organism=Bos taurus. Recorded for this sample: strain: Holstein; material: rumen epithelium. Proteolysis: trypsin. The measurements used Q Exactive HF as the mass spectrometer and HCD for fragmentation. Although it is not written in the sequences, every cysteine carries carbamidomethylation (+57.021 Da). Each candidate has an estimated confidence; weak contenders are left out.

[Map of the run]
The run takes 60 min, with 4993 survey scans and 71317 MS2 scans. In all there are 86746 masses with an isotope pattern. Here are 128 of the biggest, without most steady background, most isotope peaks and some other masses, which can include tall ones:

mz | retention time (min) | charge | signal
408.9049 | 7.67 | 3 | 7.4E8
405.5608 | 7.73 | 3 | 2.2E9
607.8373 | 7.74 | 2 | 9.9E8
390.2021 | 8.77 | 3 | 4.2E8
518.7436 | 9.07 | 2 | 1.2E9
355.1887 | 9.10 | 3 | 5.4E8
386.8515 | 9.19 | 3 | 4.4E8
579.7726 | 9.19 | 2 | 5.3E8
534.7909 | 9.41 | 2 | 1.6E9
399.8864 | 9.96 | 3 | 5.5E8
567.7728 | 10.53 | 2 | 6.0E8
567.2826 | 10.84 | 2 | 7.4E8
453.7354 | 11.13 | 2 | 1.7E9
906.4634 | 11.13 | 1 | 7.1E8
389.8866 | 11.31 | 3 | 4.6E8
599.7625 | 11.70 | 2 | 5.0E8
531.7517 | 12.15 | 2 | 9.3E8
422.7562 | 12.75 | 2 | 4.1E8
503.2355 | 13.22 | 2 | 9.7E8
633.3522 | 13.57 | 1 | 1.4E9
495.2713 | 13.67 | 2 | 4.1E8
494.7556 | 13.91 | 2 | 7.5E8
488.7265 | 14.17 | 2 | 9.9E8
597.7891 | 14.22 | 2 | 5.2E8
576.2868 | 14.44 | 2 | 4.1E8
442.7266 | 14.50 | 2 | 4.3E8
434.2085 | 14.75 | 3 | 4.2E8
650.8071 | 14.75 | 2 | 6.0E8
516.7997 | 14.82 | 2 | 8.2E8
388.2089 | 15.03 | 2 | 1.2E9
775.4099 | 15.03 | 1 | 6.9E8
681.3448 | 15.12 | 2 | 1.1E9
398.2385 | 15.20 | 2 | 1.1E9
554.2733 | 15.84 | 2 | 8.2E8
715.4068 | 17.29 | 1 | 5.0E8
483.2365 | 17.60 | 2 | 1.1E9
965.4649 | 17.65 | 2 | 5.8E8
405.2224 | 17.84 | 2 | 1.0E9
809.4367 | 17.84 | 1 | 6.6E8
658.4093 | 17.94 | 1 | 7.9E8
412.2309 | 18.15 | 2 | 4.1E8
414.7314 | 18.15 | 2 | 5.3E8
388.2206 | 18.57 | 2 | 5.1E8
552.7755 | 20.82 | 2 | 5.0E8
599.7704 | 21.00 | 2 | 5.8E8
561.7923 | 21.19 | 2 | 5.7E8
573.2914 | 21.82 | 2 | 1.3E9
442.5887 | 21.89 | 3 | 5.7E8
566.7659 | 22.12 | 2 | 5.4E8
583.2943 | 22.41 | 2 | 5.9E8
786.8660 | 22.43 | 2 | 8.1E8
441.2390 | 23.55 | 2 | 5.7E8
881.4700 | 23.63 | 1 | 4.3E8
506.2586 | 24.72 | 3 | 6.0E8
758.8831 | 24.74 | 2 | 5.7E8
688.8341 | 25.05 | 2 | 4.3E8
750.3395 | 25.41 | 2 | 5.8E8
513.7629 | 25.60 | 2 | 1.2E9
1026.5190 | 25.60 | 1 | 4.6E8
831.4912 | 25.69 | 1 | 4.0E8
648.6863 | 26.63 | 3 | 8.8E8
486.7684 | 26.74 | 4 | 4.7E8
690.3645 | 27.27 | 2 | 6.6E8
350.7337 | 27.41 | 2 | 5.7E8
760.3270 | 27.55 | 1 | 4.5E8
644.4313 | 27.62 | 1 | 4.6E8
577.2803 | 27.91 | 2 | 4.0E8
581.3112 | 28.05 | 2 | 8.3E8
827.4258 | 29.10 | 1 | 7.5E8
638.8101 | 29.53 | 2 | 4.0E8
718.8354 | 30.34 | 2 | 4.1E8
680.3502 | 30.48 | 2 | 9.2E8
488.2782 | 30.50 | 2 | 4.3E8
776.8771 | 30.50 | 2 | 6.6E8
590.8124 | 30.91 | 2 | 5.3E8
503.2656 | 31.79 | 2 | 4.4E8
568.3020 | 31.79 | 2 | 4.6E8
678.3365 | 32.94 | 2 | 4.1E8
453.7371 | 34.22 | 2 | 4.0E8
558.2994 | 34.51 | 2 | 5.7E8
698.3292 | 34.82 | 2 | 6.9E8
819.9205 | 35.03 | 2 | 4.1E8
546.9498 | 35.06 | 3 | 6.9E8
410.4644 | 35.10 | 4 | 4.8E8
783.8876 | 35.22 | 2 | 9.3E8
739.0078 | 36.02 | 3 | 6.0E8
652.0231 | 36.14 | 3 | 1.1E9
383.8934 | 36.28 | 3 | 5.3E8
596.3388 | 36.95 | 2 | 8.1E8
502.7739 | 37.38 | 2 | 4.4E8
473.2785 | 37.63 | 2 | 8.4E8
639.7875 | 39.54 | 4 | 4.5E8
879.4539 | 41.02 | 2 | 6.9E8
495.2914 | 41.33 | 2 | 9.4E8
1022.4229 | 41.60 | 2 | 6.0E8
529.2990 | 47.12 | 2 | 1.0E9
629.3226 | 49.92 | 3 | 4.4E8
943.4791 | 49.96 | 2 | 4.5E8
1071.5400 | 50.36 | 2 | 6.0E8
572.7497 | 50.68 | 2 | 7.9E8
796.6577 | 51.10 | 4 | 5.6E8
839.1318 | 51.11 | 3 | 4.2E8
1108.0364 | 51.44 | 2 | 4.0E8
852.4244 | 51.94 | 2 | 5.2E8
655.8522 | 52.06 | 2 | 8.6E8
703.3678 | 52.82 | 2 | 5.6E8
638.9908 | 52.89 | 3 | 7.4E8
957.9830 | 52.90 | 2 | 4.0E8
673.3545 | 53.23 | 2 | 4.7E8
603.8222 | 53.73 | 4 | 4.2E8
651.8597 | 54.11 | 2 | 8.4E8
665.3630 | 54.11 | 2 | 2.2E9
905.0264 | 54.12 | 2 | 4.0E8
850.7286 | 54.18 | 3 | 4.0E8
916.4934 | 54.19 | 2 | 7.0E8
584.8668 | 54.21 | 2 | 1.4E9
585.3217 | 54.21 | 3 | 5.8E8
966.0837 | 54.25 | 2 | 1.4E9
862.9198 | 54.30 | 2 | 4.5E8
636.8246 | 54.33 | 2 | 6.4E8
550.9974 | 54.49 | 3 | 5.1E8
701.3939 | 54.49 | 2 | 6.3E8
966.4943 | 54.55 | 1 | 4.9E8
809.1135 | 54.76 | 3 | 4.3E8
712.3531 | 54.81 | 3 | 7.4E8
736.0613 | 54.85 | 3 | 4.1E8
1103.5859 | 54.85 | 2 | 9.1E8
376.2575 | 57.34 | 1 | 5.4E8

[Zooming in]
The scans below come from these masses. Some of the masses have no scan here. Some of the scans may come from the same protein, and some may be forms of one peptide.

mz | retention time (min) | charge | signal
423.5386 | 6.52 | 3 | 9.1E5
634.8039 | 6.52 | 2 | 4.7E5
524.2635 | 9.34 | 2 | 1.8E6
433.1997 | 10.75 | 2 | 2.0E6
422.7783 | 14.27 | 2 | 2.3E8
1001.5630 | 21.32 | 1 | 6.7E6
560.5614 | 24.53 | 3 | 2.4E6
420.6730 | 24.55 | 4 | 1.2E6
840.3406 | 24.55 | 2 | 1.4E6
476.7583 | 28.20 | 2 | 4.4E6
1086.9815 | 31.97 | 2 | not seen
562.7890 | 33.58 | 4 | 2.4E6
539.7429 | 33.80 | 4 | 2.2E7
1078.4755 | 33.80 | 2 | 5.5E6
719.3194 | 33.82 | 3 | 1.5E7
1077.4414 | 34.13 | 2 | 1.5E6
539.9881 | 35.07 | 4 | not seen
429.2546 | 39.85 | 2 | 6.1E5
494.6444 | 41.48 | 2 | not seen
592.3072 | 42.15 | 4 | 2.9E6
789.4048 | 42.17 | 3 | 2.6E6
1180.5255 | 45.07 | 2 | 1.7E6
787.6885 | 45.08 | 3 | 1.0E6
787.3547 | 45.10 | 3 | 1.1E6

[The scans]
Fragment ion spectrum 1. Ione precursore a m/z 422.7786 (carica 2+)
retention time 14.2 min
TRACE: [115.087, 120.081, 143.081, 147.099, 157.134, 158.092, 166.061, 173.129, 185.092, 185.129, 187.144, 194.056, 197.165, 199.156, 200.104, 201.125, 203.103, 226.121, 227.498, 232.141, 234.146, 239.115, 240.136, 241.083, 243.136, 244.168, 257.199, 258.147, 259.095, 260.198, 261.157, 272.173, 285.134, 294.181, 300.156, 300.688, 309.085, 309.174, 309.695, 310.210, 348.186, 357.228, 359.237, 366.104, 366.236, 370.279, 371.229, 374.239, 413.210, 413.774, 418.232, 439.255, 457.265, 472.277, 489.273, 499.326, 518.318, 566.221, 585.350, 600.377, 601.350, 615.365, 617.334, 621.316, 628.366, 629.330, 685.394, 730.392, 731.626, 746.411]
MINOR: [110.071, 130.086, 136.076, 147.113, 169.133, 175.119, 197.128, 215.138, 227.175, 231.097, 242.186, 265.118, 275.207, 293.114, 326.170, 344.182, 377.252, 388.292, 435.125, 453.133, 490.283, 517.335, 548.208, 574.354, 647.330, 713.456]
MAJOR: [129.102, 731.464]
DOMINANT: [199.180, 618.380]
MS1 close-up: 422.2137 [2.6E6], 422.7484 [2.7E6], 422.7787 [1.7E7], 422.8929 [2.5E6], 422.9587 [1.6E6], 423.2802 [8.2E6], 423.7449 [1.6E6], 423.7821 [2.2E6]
Best match: LLTELKK
How sure: 0.90
Peak annotations: 129.102 -> y1-H2O; 130.086 -> y1-NH3; 147.113 -> y1; 187.144 -> internal LT-CO; 197.128 -> internal LT-H2O; 199.180 -> a2; 203.103 -> internal TE-CO; 215.138 -> internal LT; 227.175 -> b2; 231.097 -> internal TE; 242.186 -> internal LK; 257.199 -> y2-H2O; 275.207 -> y2; 300.688 -> y5-H2O++; 309.695 -> y5++; 310.210 -> b3-H2O; 326.170 -> internal LTE-H2O; 344.182 -> internal LTE; 357.228 -> y6-H2O++; 366.236 -> y6++; 370.279 -> y3-H2O; 371.229 -> internal ELK; 388.292 -> y3; 413.774 -> parent-H2O++; 439.255 -> b4-H2O; 457.265 -> b4; 472.277 -> internal TELK; 499.326 -> y4-H2O; 517.335 -> y4; 601.350 -> y5-NH3; 618.380 -> y5; 713.456 -> y6-H2O; 731.464 -> y6

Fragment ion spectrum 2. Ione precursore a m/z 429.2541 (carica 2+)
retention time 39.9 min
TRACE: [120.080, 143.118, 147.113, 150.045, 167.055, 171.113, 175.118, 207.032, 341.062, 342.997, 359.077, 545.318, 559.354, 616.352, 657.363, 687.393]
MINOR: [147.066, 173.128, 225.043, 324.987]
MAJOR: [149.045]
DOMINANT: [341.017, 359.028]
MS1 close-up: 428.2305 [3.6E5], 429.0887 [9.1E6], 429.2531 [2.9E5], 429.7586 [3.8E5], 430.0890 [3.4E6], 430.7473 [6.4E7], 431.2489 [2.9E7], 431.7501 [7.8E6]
Best match: GLAAALWR
How sure: 0.90
Protein: Ubiquinol-cytochrome c reductase complex assembly factor 1 (UQCC1, A0AAA9RTE2)
Peak annotations: 143.118 -> a2; 171.113 -> b2; 175.118 -> y1; 545.318 -> y4; 616.352 -> y5; 687.393 -> y6

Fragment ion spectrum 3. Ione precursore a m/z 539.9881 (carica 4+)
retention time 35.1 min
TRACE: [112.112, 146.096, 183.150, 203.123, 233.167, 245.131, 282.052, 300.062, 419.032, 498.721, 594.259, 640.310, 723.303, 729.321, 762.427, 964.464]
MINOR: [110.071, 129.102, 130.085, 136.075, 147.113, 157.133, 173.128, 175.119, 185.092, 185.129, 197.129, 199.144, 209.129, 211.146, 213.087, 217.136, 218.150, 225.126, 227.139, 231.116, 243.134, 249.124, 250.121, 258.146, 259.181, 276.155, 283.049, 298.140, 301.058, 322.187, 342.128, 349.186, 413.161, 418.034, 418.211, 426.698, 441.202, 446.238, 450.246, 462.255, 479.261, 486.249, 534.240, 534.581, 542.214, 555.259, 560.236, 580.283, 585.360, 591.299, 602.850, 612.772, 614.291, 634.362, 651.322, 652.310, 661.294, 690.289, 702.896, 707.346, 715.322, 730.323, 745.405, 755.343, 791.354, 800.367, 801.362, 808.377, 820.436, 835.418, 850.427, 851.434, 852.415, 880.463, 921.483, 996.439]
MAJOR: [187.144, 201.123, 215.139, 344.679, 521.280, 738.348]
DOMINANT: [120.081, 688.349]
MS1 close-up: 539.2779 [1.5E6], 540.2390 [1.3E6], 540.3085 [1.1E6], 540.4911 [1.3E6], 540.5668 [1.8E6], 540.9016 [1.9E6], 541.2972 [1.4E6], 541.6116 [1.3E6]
Best match: FPAEDEFPDLSGHNN[+0.9840]HMAK
How sure: 0.50
Other possibilities: FPAEDEFPDLSGHN[+0.9840]NHMAK (confidence 0.45)
The doubt is over which residue is modified.
Protein: Creatine kinase B-type (CKB, Q5EA61)
Peak annotations, taking the likeliest candidate: 110.071 -> H immonium; 120.081 -> F immonium; 129.102 -> y1-H2O; 130.085 -> y1-NH3; 147.113 -> y1; 201.123 -> y2-NH3; 217.136 -> a2; 218.150 -> y2; 245.131 -> b2; 258.146 -> internal LSG; 298.140 -> internal PAE; 349.186 -> y3; 426.698 -> y7++; 441.202 -> y12+++; 486.249 -> y4; 498.721 -> y9++; 542.214 -> b5-H2O; 555.259 -> y10++; 560.236 -> b5; 612.772 -> y11++; 661.294 -> y12++; 715.322 -> y6; 996.439 -> y9

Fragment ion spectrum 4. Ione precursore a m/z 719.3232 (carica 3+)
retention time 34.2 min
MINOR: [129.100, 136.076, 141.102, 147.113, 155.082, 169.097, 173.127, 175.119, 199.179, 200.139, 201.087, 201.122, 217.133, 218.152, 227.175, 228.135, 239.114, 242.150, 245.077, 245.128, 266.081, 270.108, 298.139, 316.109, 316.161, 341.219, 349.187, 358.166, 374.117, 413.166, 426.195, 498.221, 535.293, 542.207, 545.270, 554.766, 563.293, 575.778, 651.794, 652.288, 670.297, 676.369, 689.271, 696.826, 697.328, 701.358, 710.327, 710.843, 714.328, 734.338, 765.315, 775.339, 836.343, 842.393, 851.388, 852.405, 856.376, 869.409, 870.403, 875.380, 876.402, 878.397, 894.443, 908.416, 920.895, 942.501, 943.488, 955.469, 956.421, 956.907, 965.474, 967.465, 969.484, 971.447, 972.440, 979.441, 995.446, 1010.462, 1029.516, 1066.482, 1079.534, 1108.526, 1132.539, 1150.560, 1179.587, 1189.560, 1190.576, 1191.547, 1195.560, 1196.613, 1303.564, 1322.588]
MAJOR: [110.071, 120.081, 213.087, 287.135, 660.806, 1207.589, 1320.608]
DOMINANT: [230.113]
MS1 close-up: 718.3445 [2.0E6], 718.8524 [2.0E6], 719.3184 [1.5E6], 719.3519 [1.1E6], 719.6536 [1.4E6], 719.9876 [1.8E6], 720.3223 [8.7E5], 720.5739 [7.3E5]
Best match: FPAEDEFPDLSGHNNHMAK
How sure: 0.99
Protein: Creatine kinase B-type (CKB, Q5EA61)
Peak annotations: 110.071 -> H immonium; 120.081 -> F immonium; 129.100 -> y1-H2O; 147.113 -> y1; 200.139 -> y2-H2O; 201.122 -> y2-NH3; 217.133 -> a2; 218.152 -> y2; 245.128 -> b2; 298.139 -> internal PAE; 316.109 -> internal AED; 316.161 -> b3; 349.187 -> y3; 374.117 -> internal EDE; 413.166 -> internal PAED; 426.195 -> y7++; 498.221 -> y9++; 542.207 -> internal PAEDE; 554.766 -> y10++; 651.794 -> y12-H2O++; 652.288 -> y12-NH3++; 660.806 -> y12++; 670.297 -> y18+++; 689.271 -> b6; 714.328 -> y6; 734.338 -> y13++; 836.343 -> b7; 851.388 -> y7; 856.376 -> y15++; 908.416 -> y8; 920.895 -> y16++; 956.421 -> y17++; 995.446 -> y9; 1108.526 -> y10; 1303.564 -> y12-NH3; 1320.608 -> y12

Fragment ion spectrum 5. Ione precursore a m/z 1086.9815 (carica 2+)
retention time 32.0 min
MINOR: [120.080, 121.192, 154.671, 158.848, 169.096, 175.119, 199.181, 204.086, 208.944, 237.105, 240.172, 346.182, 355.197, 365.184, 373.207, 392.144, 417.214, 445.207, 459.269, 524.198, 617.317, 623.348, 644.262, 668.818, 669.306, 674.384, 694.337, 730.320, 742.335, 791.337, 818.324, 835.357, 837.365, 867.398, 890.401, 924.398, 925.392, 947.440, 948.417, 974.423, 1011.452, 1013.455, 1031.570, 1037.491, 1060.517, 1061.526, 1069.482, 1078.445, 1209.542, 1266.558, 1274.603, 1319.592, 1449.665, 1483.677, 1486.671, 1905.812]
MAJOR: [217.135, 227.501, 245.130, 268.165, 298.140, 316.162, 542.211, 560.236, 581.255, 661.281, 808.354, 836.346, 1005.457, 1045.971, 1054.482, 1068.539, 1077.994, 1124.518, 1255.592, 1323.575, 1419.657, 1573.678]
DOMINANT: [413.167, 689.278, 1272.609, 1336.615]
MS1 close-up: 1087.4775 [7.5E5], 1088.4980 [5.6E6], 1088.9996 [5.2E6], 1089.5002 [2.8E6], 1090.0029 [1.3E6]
Best match: FPAEDEFPDLSGHNNHM[+15.9949]AK at M+1
How sure: 0.99
Protein: Creatine kinase B-type (CKB, Q5EA61)
Peak annotations: 120.080 -> F immonium; 217.135 -> a2; 245.130 -> b2; 298.140 -> internal PAE; 316.162 -> b3; 365.184 -> y3; 392.144 -> internal DEF; 413.167 -> internal PAED; 417.214 -> a4; 445.207 -> b4; 542.211 -> internal PAEDE; 560.236 -> b5; 661.281 -> a6; 668.818 -> y12++; 689.278 -> b6; 730.320 -> y6; 742.335 -> y13++; 808.354 -> a7; 818.324 -> b7-H2O; 836.346 -> b7; 867.398 -> y7; 924.398 -> y8; 947.440 -> y9-CH4SO; 1011.452 -> y9; 1054.482 -> parent-CH4SO++; 1124.518 -> y10; 1272.609 -> y12-CH4SO; 1319.592 -> y12-NH3; 1336.615 -> y12; 1483.677 -> y13

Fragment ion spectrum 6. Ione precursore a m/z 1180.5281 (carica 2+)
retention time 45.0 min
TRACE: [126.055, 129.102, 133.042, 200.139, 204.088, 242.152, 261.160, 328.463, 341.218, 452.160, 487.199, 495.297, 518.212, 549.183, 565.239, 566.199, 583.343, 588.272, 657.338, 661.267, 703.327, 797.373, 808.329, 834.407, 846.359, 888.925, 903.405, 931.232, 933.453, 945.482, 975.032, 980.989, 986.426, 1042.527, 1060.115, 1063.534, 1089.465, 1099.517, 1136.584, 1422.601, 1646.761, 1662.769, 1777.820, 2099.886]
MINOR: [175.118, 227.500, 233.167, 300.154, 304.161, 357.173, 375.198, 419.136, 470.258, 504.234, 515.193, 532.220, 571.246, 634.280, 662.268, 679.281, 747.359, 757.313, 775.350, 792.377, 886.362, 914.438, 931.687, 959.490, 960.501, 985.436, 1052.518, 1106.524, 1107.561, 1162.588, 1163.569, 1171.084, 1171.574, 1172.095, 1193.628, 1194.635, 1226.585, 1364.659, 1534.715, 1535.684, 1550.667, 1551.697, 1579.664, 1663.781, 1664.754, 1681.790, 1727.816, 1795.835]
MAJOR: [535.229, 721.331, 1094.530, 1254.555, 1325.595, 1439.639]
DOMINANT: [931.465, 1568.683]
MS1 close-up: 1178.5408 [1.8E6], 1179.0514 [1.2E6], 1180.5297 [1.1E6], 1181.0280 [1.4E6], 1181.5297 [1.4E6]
Best match: IFSGCNIENACYPLSVCAER
How sure: 0.99
Protein: Cytidine deaminase (CDA, A0AAA9TAP6)
Peak annotations: 133.042 -> C(cam) immonium; 175.118 -> y1; 233.167 -> a2; 261.160 -> b2; 304.161 -> y2; 375.198 -> y3; 419.136 -> internal SGCN; 452.160 -> internal FSGC; 535.229 -> y4; 565.239 -> b5; 662.268 -> b6-NH3; 679.281 -> b6; 703.327 -> y6-H2O; 721.331 -> y6; 775.350 -> b7-NH3; 792.377 -> b7; 834.407 -> y7; 903.405 -> b8-H2O; 914.438 -> y8-NH3; 931.465 -> y8; 1089.465 -> b10-NH3; 1094.530 -> y9; 1254.555 -> y10; 1325.595 -> y11; 1422.601 -> y12-NH3; 1439.639 -> y12; 1550.667 -> y13-H2O; 1568.683 -> y13; 1664.754 -> y14-NH3; 2099.886 -> y18

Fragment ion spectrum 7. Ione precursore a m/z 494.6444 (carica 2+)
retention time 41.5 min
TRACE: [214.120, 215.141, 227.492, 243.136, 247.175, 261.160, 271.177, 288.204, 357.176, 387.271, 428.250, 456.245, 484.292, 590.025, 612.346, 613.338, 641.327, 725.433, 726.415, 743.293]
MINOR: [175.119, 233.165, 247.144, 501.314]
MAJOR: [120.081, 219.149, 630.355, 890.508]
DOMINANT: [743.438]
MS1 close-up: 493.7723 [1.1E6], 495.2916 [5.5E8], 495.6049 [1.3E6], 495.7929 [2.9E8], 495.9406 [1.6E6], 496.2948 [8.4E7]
Best match: not identified
Seems to contain ions of: VFLENVIR, charge 2, m/z 495.29; its peaks: 175.119 -> y1; 247.144 -> b2; 288.204 -> y2; 387.271 -> y3; 501.314 -> y4; 630.355 -> y5; 743.438 -> y6; 890.508 -> y7

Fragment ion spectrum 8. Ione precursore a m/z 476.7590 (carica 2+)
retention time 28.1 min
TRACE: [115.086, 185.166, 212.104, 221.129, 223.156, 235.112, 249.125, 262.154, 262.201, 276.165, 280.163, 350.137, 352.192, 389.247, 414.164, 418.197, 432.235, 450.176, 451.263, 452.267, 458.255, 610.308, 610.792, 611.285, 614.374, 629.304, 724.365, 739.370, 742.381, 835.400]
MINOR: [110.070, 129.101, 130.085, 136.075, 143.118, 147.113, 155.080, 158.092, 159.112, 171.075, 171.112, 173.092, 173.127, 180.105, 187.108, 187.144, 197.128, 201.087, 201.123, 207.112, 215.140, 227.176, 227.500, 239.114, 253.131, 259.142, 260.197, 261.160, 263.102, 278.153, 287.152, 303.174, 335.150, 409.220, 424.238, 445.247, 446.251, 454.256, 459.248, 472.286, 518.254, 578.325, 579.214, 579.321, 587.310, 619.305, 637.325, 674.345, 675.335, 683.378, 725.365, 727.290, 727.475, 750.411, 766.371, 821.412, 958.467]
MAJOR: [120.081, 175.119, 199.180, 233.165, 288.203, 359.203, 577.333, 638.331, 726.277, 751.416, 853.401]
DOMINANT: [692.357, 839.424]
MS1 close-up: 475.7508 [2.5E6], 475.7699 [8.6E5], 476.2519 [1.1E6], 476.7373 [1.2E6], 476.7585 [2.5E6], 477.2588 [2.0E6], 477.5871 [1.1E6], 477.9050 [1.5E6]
Best match: IFDTSLTR
How sure: 0.99
Protein: Peptidyl-prolyl cis-trans isomerase FKBP11 (FKBP11, Q2YDL5)
Peak annotations: 120.081 -> F immonium; 158.092 -> y1-NH3; 175.119 -> y1; 233.165 -> a2; 259.142 -> y2-NH3; 261.160 -> b2; 276.165 -> y2; 280.163 -> y5-H2O++; 389.247 -> y3; 459.248 -> y4-NH3; 577.333 -> y5; 674.345 -> y6-H2O; 675.335 -> y6-NH3; 692.357 -> y6; 821.412 -> y7-H2O; 839.424 -> y7
Probably mixed in: VSFTDDIR, charge 2, m/z 476.74; its peaks: 187.108 -> b2; 288.203 -> y2; 518.254 -> y4; 619.305 -> y5; 766.371 -> y6; 853.401 -> y7

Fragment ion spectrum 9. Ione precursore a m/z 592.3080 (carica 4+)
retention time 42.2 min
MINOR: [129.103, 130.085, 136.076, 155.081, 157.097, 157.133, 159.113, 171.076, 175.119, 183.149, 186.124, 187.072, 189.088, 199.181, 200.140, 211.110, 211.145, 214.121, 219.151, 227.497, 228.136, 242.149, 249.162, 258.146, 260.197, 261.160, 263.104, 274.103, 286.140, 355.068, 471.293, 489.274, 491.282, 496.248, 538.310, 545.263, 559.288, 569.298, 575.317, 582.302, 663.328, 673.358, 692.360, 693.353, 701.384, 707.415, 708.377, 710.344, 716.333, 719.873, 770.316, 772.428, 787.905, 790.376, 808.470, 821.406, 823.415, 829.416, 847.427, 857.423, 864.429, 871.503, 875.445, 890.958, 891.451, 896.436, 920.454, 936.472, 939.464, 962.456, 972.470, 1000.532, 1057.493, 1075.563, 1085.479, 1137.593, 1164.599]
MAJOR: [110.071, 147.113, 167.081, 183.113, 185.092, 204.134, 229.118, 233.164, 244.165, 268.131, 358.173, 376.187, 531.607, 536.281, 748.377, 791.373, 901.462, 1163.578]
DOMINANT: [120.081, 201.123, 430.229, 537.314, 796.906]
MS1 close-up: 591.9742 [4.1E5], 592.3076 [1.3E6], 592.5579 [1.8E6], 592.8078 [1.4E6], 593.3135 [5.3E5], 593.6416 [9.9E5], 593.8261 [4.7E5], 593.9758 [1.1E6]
Best match: EVFLPSTPGLGMHVEVKDPEGK
How sure: 0.99
Protein: TMED4 protein (TMED4, A4FV10)
Peak annotations: 110.071 -> H immonium; 120.081 -> F immonium; 129.103 -> y1-H2O; 130.085 -> y1-NH3; 147.113 -> y1; 155.081 -> internal PG; 157.097 -> internal PS-CO; 167.081 -> internal PS-H2O; 171.076 -> internal ST-H2O; 183.149 -> internal LP-CO; 185.092 -> internal PS; 186.124 -> y2-H2O; 187.072 -> internal EG; 189.088 -> internal ST; 201.123 -> a2; 204.134 -> y2; 211.110 -> b2-H2O; 211.145 -> internal LP; 228.136 -> internal GLG; 229.118 -> b2; 233.164 -> internal FL-CO; 258.146 -> y7+++; 261.160 -> internal FL; 268.131 -> internal PST-H2O; 286.140 -> internal PST; 358.173 -> b3-H2O; 376.187 -> b3; 430.229 -> y4; 489.274 -> b4; 531.607 -> y15+++; 545.263 -> y5; 569.298 -> y10++; 663.328 -> y12++; 673.358 -> b6; 719.873 -> y13++; 748.377 -> y14++; 772.428 -> y7; 787.905 -> y15-H2O++; 796.906 -> y15++; 847.427 -> b16++; 890.958 -> y17++; 901.462 -> y8; 939.464 -> y18++; 1000.532 -> y9; 1137.593 -> y10

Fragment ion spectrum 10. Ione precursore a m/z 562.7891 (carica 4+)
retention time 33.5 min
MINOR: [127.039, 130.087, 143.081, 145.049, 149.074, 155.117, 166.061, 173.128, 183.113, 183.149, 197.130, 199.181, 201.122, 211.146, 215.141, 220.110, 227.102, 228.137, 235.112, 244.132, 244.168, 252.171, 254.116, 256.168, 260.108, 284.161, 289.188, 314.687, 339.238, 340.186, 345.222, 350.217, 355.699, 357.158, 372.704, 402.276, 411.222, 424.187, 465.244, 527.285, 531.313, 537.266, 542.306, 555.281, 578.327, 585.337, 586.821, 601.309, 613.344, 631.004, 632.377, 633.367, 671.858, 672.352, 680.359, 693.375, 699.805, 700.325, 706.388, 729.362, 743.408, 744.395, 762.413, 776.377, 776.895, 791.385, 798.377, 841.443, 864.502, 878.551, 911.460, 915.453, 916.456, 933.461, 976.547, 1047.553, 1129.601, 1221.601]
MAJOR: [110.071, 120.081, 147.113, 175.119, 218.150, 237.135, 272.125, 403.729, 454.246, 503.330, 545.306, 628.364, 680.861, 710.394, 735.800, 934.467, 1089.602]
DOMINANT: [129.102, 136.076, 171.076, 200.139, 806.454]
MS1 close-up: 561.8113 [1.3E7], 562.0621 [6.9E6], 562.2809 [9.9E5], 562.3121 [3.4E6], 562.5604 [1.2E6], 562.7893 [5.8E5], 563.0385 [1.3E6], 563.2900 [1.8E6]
Best match: VHLDIQVGEHTNNYPEIAAK
How sure: 0.99
Protein: TMED4 protein (TMED4, A4FV10)
Peak annotations: 110.071 -> H immonium; 129.102 -> y1-H2O; 130.087 -> y1-NH3; 136.076 -> Y immonium; 147.113 -> y1; 200.139 -> y2-H2O; 201.122 -> y2-NH3; 218.150 -> y2; 237.135 -> b2; 256.168 -> internal IAA; 289.188 -> y3; 314.687 -> y6++; 340.186 -> internal PEI; 350.217 -> b3; 402.276 -> y4; 411.222 -> internal PEIA; 465.244 -> b4; 531.313 -> y5; 578.327 -> b5; 628.364 -> y6; 706.388 -> b6; 729.362 -> b13++

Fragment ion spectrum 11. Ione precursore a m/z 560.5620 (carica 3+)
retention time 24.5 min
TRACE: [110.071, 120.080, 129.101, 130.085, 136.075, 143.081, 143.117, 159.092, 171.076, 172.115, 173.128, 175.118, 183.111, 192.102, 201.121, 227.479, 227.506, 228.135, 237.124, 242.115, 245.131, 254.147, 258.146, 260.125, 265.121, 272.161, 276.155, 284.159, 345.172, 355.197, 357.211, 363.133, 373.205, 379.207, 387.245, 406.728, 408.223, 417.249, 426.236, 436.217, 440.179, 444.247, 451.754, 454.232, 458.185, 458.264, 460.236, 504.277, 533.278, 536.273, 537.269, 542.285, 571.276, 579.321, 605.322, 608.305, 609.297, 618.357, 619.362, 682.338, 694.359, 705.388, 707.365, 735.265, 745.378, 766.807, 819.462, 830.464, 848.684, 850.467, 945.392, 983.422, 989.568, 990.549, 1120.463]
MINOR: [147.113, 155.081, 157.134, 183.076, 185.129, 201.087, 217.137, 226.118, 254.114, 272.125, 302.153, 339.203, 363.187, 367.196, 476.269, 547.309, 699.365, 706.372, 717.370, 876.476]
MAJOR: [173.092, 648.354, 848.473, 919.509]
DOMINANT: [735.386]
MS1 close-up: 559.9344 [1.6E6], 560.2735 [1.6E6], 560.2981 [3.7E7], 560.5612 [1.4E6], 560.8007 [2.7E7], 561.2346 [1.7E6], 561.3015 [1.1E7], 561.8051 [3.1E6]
Best match: FDCHHCEDSLFGR
How sure: 0.90
Protein: Four and a half LIM domains protein 2 (FHL2, Q2KI95)
Peak annotations: 110.071 -> H immonium; 120.080 -> F immonium; 175.118 -> y1; 379.207 -> y3; 579.321 -> y5; 694.359 -> y6; 766.807 -> y12++; 983.422 -> y8; 1120.463 -> y9

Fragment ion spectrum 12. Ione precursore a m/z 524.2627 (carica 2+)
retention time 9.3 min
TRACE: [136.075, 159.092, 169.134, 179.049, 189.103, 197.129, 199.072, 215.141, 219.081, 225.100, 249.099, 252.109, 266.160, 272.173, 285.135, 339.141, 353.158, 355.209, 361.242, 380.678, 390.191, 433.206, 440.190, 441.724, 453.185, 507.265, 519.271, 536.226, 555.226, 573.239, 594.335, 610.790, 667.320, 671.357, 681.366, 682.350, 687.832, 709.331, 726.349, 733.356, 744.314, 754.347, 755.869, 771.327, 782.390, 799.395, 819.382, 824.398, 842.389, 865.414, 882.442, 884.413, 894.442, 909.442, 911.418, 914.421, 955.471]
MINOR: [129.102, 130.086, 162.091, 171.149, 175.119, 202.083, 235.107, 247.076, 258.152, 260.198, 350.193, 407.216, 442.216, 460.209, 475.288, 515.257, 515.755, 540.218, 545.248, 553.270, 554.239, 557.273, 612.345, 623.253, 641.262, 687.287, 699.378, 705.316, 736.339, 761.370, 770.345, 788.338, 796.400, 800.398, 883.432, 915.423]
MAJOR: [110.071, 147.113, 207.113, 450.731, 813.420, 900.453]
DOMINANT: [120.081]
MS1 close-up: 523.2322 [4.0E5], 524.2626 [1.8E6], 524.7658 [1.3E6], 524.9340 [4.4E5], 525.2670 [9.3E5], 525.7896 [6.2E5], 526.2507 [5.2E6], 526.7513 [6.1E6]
Best match: FSNSHNTLK
How sure: 0.99
Protein: Creatine kinase B-type (CKB, Q5EA61)
Peak annotations: 110.071 -> H immonium; 120.081 -> F immonium; 129.102 -> y1-H2O; 130.086 -> y1-NH3; 147.113 -> y1; 197.129 -> internal TL-H2O; 202.083 -> internal SN; 207.113 -> a2; 215.141 -> internal TL; 225.100 -> internal SH; 235.107 -> b2; 252.109 -> internal HN; 260.198 -> y2; 339.141 -> internal NSH; 350.193 -> y6++; 353.158 -> internal HNT; 361.242 -> y3; 407.216 -> y7++; 440.190 -> internal SHNT; 441.724 -> y8-H2O++; 442.216 -> y8-NH3++; 450.731 -> y8++; 453.185 -> internal NSHN; 475.288 -> y4; 515.257 -> parent-H2O++; 515.755 -> parent-NH3++; 545.248 -> a5; 555.226 -> b5-H2O; 573.239 -> b5; 594.335 -> y5-H2O; 612.345 -> y5; 681.366 -> y6-H2O; 682.350 -> y6-NH3; 687.287 -> b6; 699.378 -> y6; 788.338 -> b7; 796.400 -> y7-NH3; 813.420 -> y7; 882.442 -> y8-H2O; 883.432 -> y8-NH3; 900.453 -> y8

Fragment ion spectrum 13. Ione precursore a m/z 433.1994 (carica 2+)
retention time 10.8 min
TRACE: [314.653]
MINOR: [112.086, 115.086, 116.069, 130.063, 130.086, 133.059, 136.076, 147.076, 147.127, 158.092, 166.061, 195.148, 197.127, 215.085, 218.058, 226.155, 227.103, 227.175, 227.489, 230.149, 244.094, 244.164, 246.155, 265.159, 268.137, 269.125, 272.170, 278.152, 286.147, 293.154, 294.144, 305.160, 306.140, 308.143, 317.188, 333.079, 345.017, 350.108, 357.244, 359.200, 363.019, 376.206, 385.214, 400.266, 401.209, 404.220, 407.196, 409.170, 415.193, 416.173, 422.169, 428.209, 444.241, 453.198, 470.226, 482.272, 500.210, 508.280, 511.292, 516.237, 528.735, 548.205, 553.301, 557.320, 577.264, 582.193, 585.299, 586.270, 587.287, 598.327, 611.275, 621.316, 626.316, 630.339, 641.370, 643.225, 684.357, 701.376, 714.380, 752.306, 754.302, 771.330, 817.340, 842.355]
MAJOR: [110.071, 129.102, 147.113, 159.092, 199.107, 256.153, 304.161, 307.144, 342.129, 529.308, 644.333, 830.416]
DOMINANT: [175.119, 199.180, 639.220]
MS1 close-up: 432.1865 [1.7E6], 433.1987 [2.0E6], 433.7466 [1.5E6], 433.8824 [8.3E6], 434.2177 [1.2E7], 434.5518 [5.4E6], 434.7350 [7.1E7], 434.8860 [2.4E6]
Best match: LIGCDCK
How sure: 0.99
Protein: Four and a half LIM domains protein 2 (FHL2, Q2KI95)
Peak annotations: 129.102 -> y1-H2O; 130.086 -> y1-NH3; 147.113 -> y1; 199.180 -> a2; 227.175 -> b2; 307.144 -> y2; 422.169 -> y3; 582.193 -> y4; 639.220 -> y5; 752.306 -> y6
Probably mixed in: KPEDWDERPK, charge 3, m/z 433.88; its peaks: 226.155 -> b2; 244.164 -> y2; 400.266 -> y3; 470.226 -> b4; 529.308 -> y4; 644.333 -> y5; 771.330 -> b6; 830.416 -> y6

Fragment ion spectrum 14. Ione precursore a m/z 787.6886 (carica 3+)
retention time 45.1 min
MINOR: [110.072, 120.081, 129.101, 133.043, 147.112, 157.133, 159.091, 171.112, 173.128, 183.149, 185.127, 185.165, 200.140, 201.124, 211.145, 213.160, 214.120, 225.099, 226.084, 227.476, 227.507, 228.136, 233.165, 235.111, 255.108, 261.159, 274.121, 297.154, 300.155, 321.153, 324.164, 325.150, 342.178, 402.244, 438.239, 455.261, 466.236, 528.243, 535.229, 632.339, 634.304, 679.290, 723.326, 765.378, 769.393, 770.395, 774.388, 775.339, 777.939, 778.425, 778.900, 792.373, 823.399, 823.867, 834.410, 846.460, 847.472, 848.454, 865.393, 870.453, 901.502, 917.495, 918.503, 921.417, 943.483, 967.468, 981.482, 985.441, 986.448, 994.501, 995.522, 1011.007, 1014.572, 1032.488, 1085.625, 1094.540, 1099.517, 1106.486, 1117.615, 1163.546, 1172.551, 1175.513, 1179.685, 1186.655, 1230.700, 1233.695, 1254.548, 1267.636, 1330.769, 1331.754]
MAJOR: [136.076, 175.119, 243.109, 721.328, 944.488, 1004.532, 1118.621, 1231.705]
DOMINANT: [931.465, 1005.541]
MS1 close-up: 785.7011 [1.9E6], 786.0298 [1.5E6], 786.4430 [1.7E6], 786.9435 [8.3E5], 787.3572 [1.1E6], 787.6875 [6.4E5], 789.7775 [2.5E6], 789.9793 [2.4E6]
Best match: IFSGCNIENACYPLSVCAER at M+1
How sure: 0.98
Protein: Cytidine deaminase (CDA, A0AAA9TAP6)
Peak annotations: 120.081 -> F immonium; 133.043 -> C(cam) immonium; 136.076 -> Y immonium; 175.119 -> y1; 233.165 -> a2; 261.159 -> b2; 466.236 -> y8++; 535.229 -> y4; 634.304 -> y5; 679.290 -> b6; 721.328 -> y6; 775.339 -> b7-NH3; 792.373 -> b7; 834.410 -> y7; 921.417 -> b8; 931.465 -> y8; 1094.540 -> y9; 1106.486 -> b10; 1254.548 -> y10

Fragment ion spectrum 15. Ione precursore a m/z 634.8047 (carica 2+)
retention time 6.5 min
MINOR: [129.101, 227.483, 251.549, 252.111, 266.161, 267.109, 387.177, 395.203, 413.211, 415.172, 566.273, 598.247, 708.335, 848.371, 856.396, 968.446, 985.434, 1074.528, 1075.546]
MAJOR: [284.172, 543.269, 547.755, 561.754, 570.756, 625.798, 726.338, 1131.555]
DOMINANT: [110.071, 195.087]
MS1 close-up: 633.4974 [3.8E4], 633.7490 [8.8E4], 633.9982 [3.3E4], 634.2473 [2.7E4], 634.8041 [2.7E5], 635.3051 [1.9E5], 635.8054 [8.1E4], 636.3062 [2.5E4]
Best match: HGGYKPTDEHK
How sure: 0.99
Protein: Creatine kinase B-type (CKB, Q5EA61)
Peak annotations: 110.071 -> H immonium; 129.101 -> y1-H2O; 195.087 -> b2; 252.111 -> b3; 266.161 -> y2-H2O; 267.109 -> internal EH; 284.172 -> y2; 387.177 -> a4; 395.203 -> y3-H2O; 413.211 -> y3; 415.172 -> b4; 543.269 -> b5; 561.754 -> b10++; 566.273 -> y10++; 625.798 -> parent-H2O++; 708.335 -> y6-H2O; 726.338 -> y6; 856.396 -> b8; 985.434 -> b9; 1074.528 -> y9; 1131.555 -> y10

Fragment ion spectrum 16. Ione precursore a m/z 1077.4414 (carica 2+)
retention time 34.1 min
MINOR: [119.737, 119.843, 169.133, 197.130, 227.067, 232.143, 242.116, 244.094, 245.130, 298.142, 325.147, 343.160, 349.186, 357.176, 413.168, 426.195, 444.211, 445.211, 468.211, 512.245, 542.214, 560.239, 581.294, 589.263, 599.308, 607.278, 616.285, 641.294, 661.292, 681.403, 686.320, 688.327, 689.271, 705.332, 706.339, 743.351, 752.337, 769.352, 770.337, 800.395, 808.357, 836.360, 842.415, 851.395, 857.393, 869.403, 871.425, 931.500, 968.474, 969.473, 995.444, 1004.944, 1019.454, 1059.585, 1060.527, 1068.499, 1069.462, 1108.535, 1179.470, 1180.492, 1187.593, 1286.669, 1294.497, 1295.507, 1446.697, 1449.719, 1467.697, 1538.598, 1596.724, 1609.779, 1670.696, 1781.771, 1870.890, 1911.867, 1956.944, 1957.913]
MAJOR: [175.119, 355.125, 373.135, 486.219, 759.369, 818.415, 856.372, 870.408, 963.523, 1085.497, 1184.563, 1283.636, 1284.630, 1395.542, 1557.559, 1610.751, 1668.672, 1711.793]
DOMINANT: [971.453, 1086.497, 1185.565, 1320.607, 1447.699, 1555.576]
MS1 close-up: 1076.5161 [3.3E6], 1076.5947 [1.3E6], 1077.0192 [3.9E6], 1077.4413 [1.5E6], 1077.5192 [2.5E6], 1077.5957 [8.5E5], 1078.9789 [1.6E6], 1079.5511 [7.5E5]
Best match: EDQLLCTDCYSQEYSSR
How sure: 0.99
Protein: Four and a half LIM domains protein 2 (FHL2, Q2KI95)
Peak annotations: 175.119 -> y1; 227.067 -> b2-H2O; 349.186 -> y3; 355.125 -> b3-H2O; 357.176 -> internal DQL; 373.135 -> b3; 468.211 -> b4-H2O; 486.219 -> b4; 512.245 -> y4; 581.294 -> b5-H2O; 599.308 -> b5; 641.294 -> y5; 689.271 -> y11-H2O++; 769.352 -> y6; 856.372 -> y7; 1019.454 -> y8; 1179.470 -> y9; 1294.497 -> y10; 1295.507 -> y10 iso1; 1395.542 -> y11; 1555.576 -> y12; 1668.672 -> y13; 1781.771 -> y14

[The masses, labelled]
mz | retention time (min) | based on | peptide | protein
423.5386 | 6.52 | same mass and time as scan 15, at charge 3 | HGGYKPTDEHK | CKB
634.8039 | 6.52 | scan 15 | HGGYKPTDEHK | CKB
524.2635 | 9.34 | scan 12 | FSNSHNTLK | CKB
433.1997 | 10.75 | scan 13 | LIGCDCK | FHL2
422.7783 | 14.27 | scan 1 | LLTELKK | -
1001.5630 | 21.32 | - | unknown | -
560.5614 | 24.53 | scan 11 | FDCHHCEDSLFGR | FHL2
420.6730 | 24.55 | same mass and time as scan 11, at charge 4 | FDCHHCEDSLFGR | FHL2
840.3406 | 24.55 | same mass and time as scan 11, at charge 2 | FDCHHCEDSLFGR | FHL2
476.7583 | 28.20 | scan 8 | IFDTSLTR | FKBP11
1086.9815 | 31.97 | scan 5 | FPAEDEFPDLSGHNNHM[+15.9949]AK at M+1 | CKB
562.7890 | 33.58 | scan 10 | VHLDIQVGEHTNNYPEIAAK | TMED4
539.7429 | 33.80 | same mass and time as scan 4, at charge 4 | FPAEDEFPDLSGHNNHMAK | CKB
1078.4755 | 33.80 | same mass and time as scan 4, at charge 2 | FPAEDEFPDLSGHNNHMAK | CKB
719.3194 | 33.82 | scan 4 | FPAEDEFPDLSGHNNHMAK | CKB
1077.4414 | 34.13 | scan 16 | EDQLLCTDCYSQEYSSR | FHL2
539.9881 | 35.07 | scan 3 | FPAEDEFPDLSGHNN[+0.9840]HMAK (site uncertain) | CKB
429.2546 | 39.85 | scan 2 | GLAAALWR | UQCC1
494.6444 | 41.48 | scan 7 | unknown | -
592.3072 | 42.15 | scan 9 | EVFLPSTPGLGMHVEVKDPEGK | TMED4
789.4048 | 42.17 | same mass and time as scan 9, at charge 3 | EVFLPSTPGLGMHVEVKDPEGK | TMED4
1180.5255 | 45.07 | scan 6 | IFSGCNIENACYPLSVCAER | CDA
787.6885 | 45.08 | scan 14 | IFSGCNIENACYPLSVCAER at M+1 | CDA
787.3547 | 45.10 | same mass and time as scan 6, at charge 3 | IFSGCNIENACYPLSVCAER | CDA

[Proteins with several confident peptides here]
- Scans 3, 4, 5, 12 and 15: 3 peptides of Creatine kinase B-type (CKB, Q5EA61). These scans cover residues 3-11, 14-32 and 97-107 of its 381 residues.
- Scans 9 and 10: 2 peptides of TMED4 protein (TMED4, A4FV10). These scans cover residues 80-101 and 145-164 of its 241 residues.
- Scans 11, 13 and 16: 3 peptides of Four and a half LIM domains protein 2 (FHL2, Q2KI95). These scans cover residues 5-17, 46-52 and 84-100 of its 279 residues.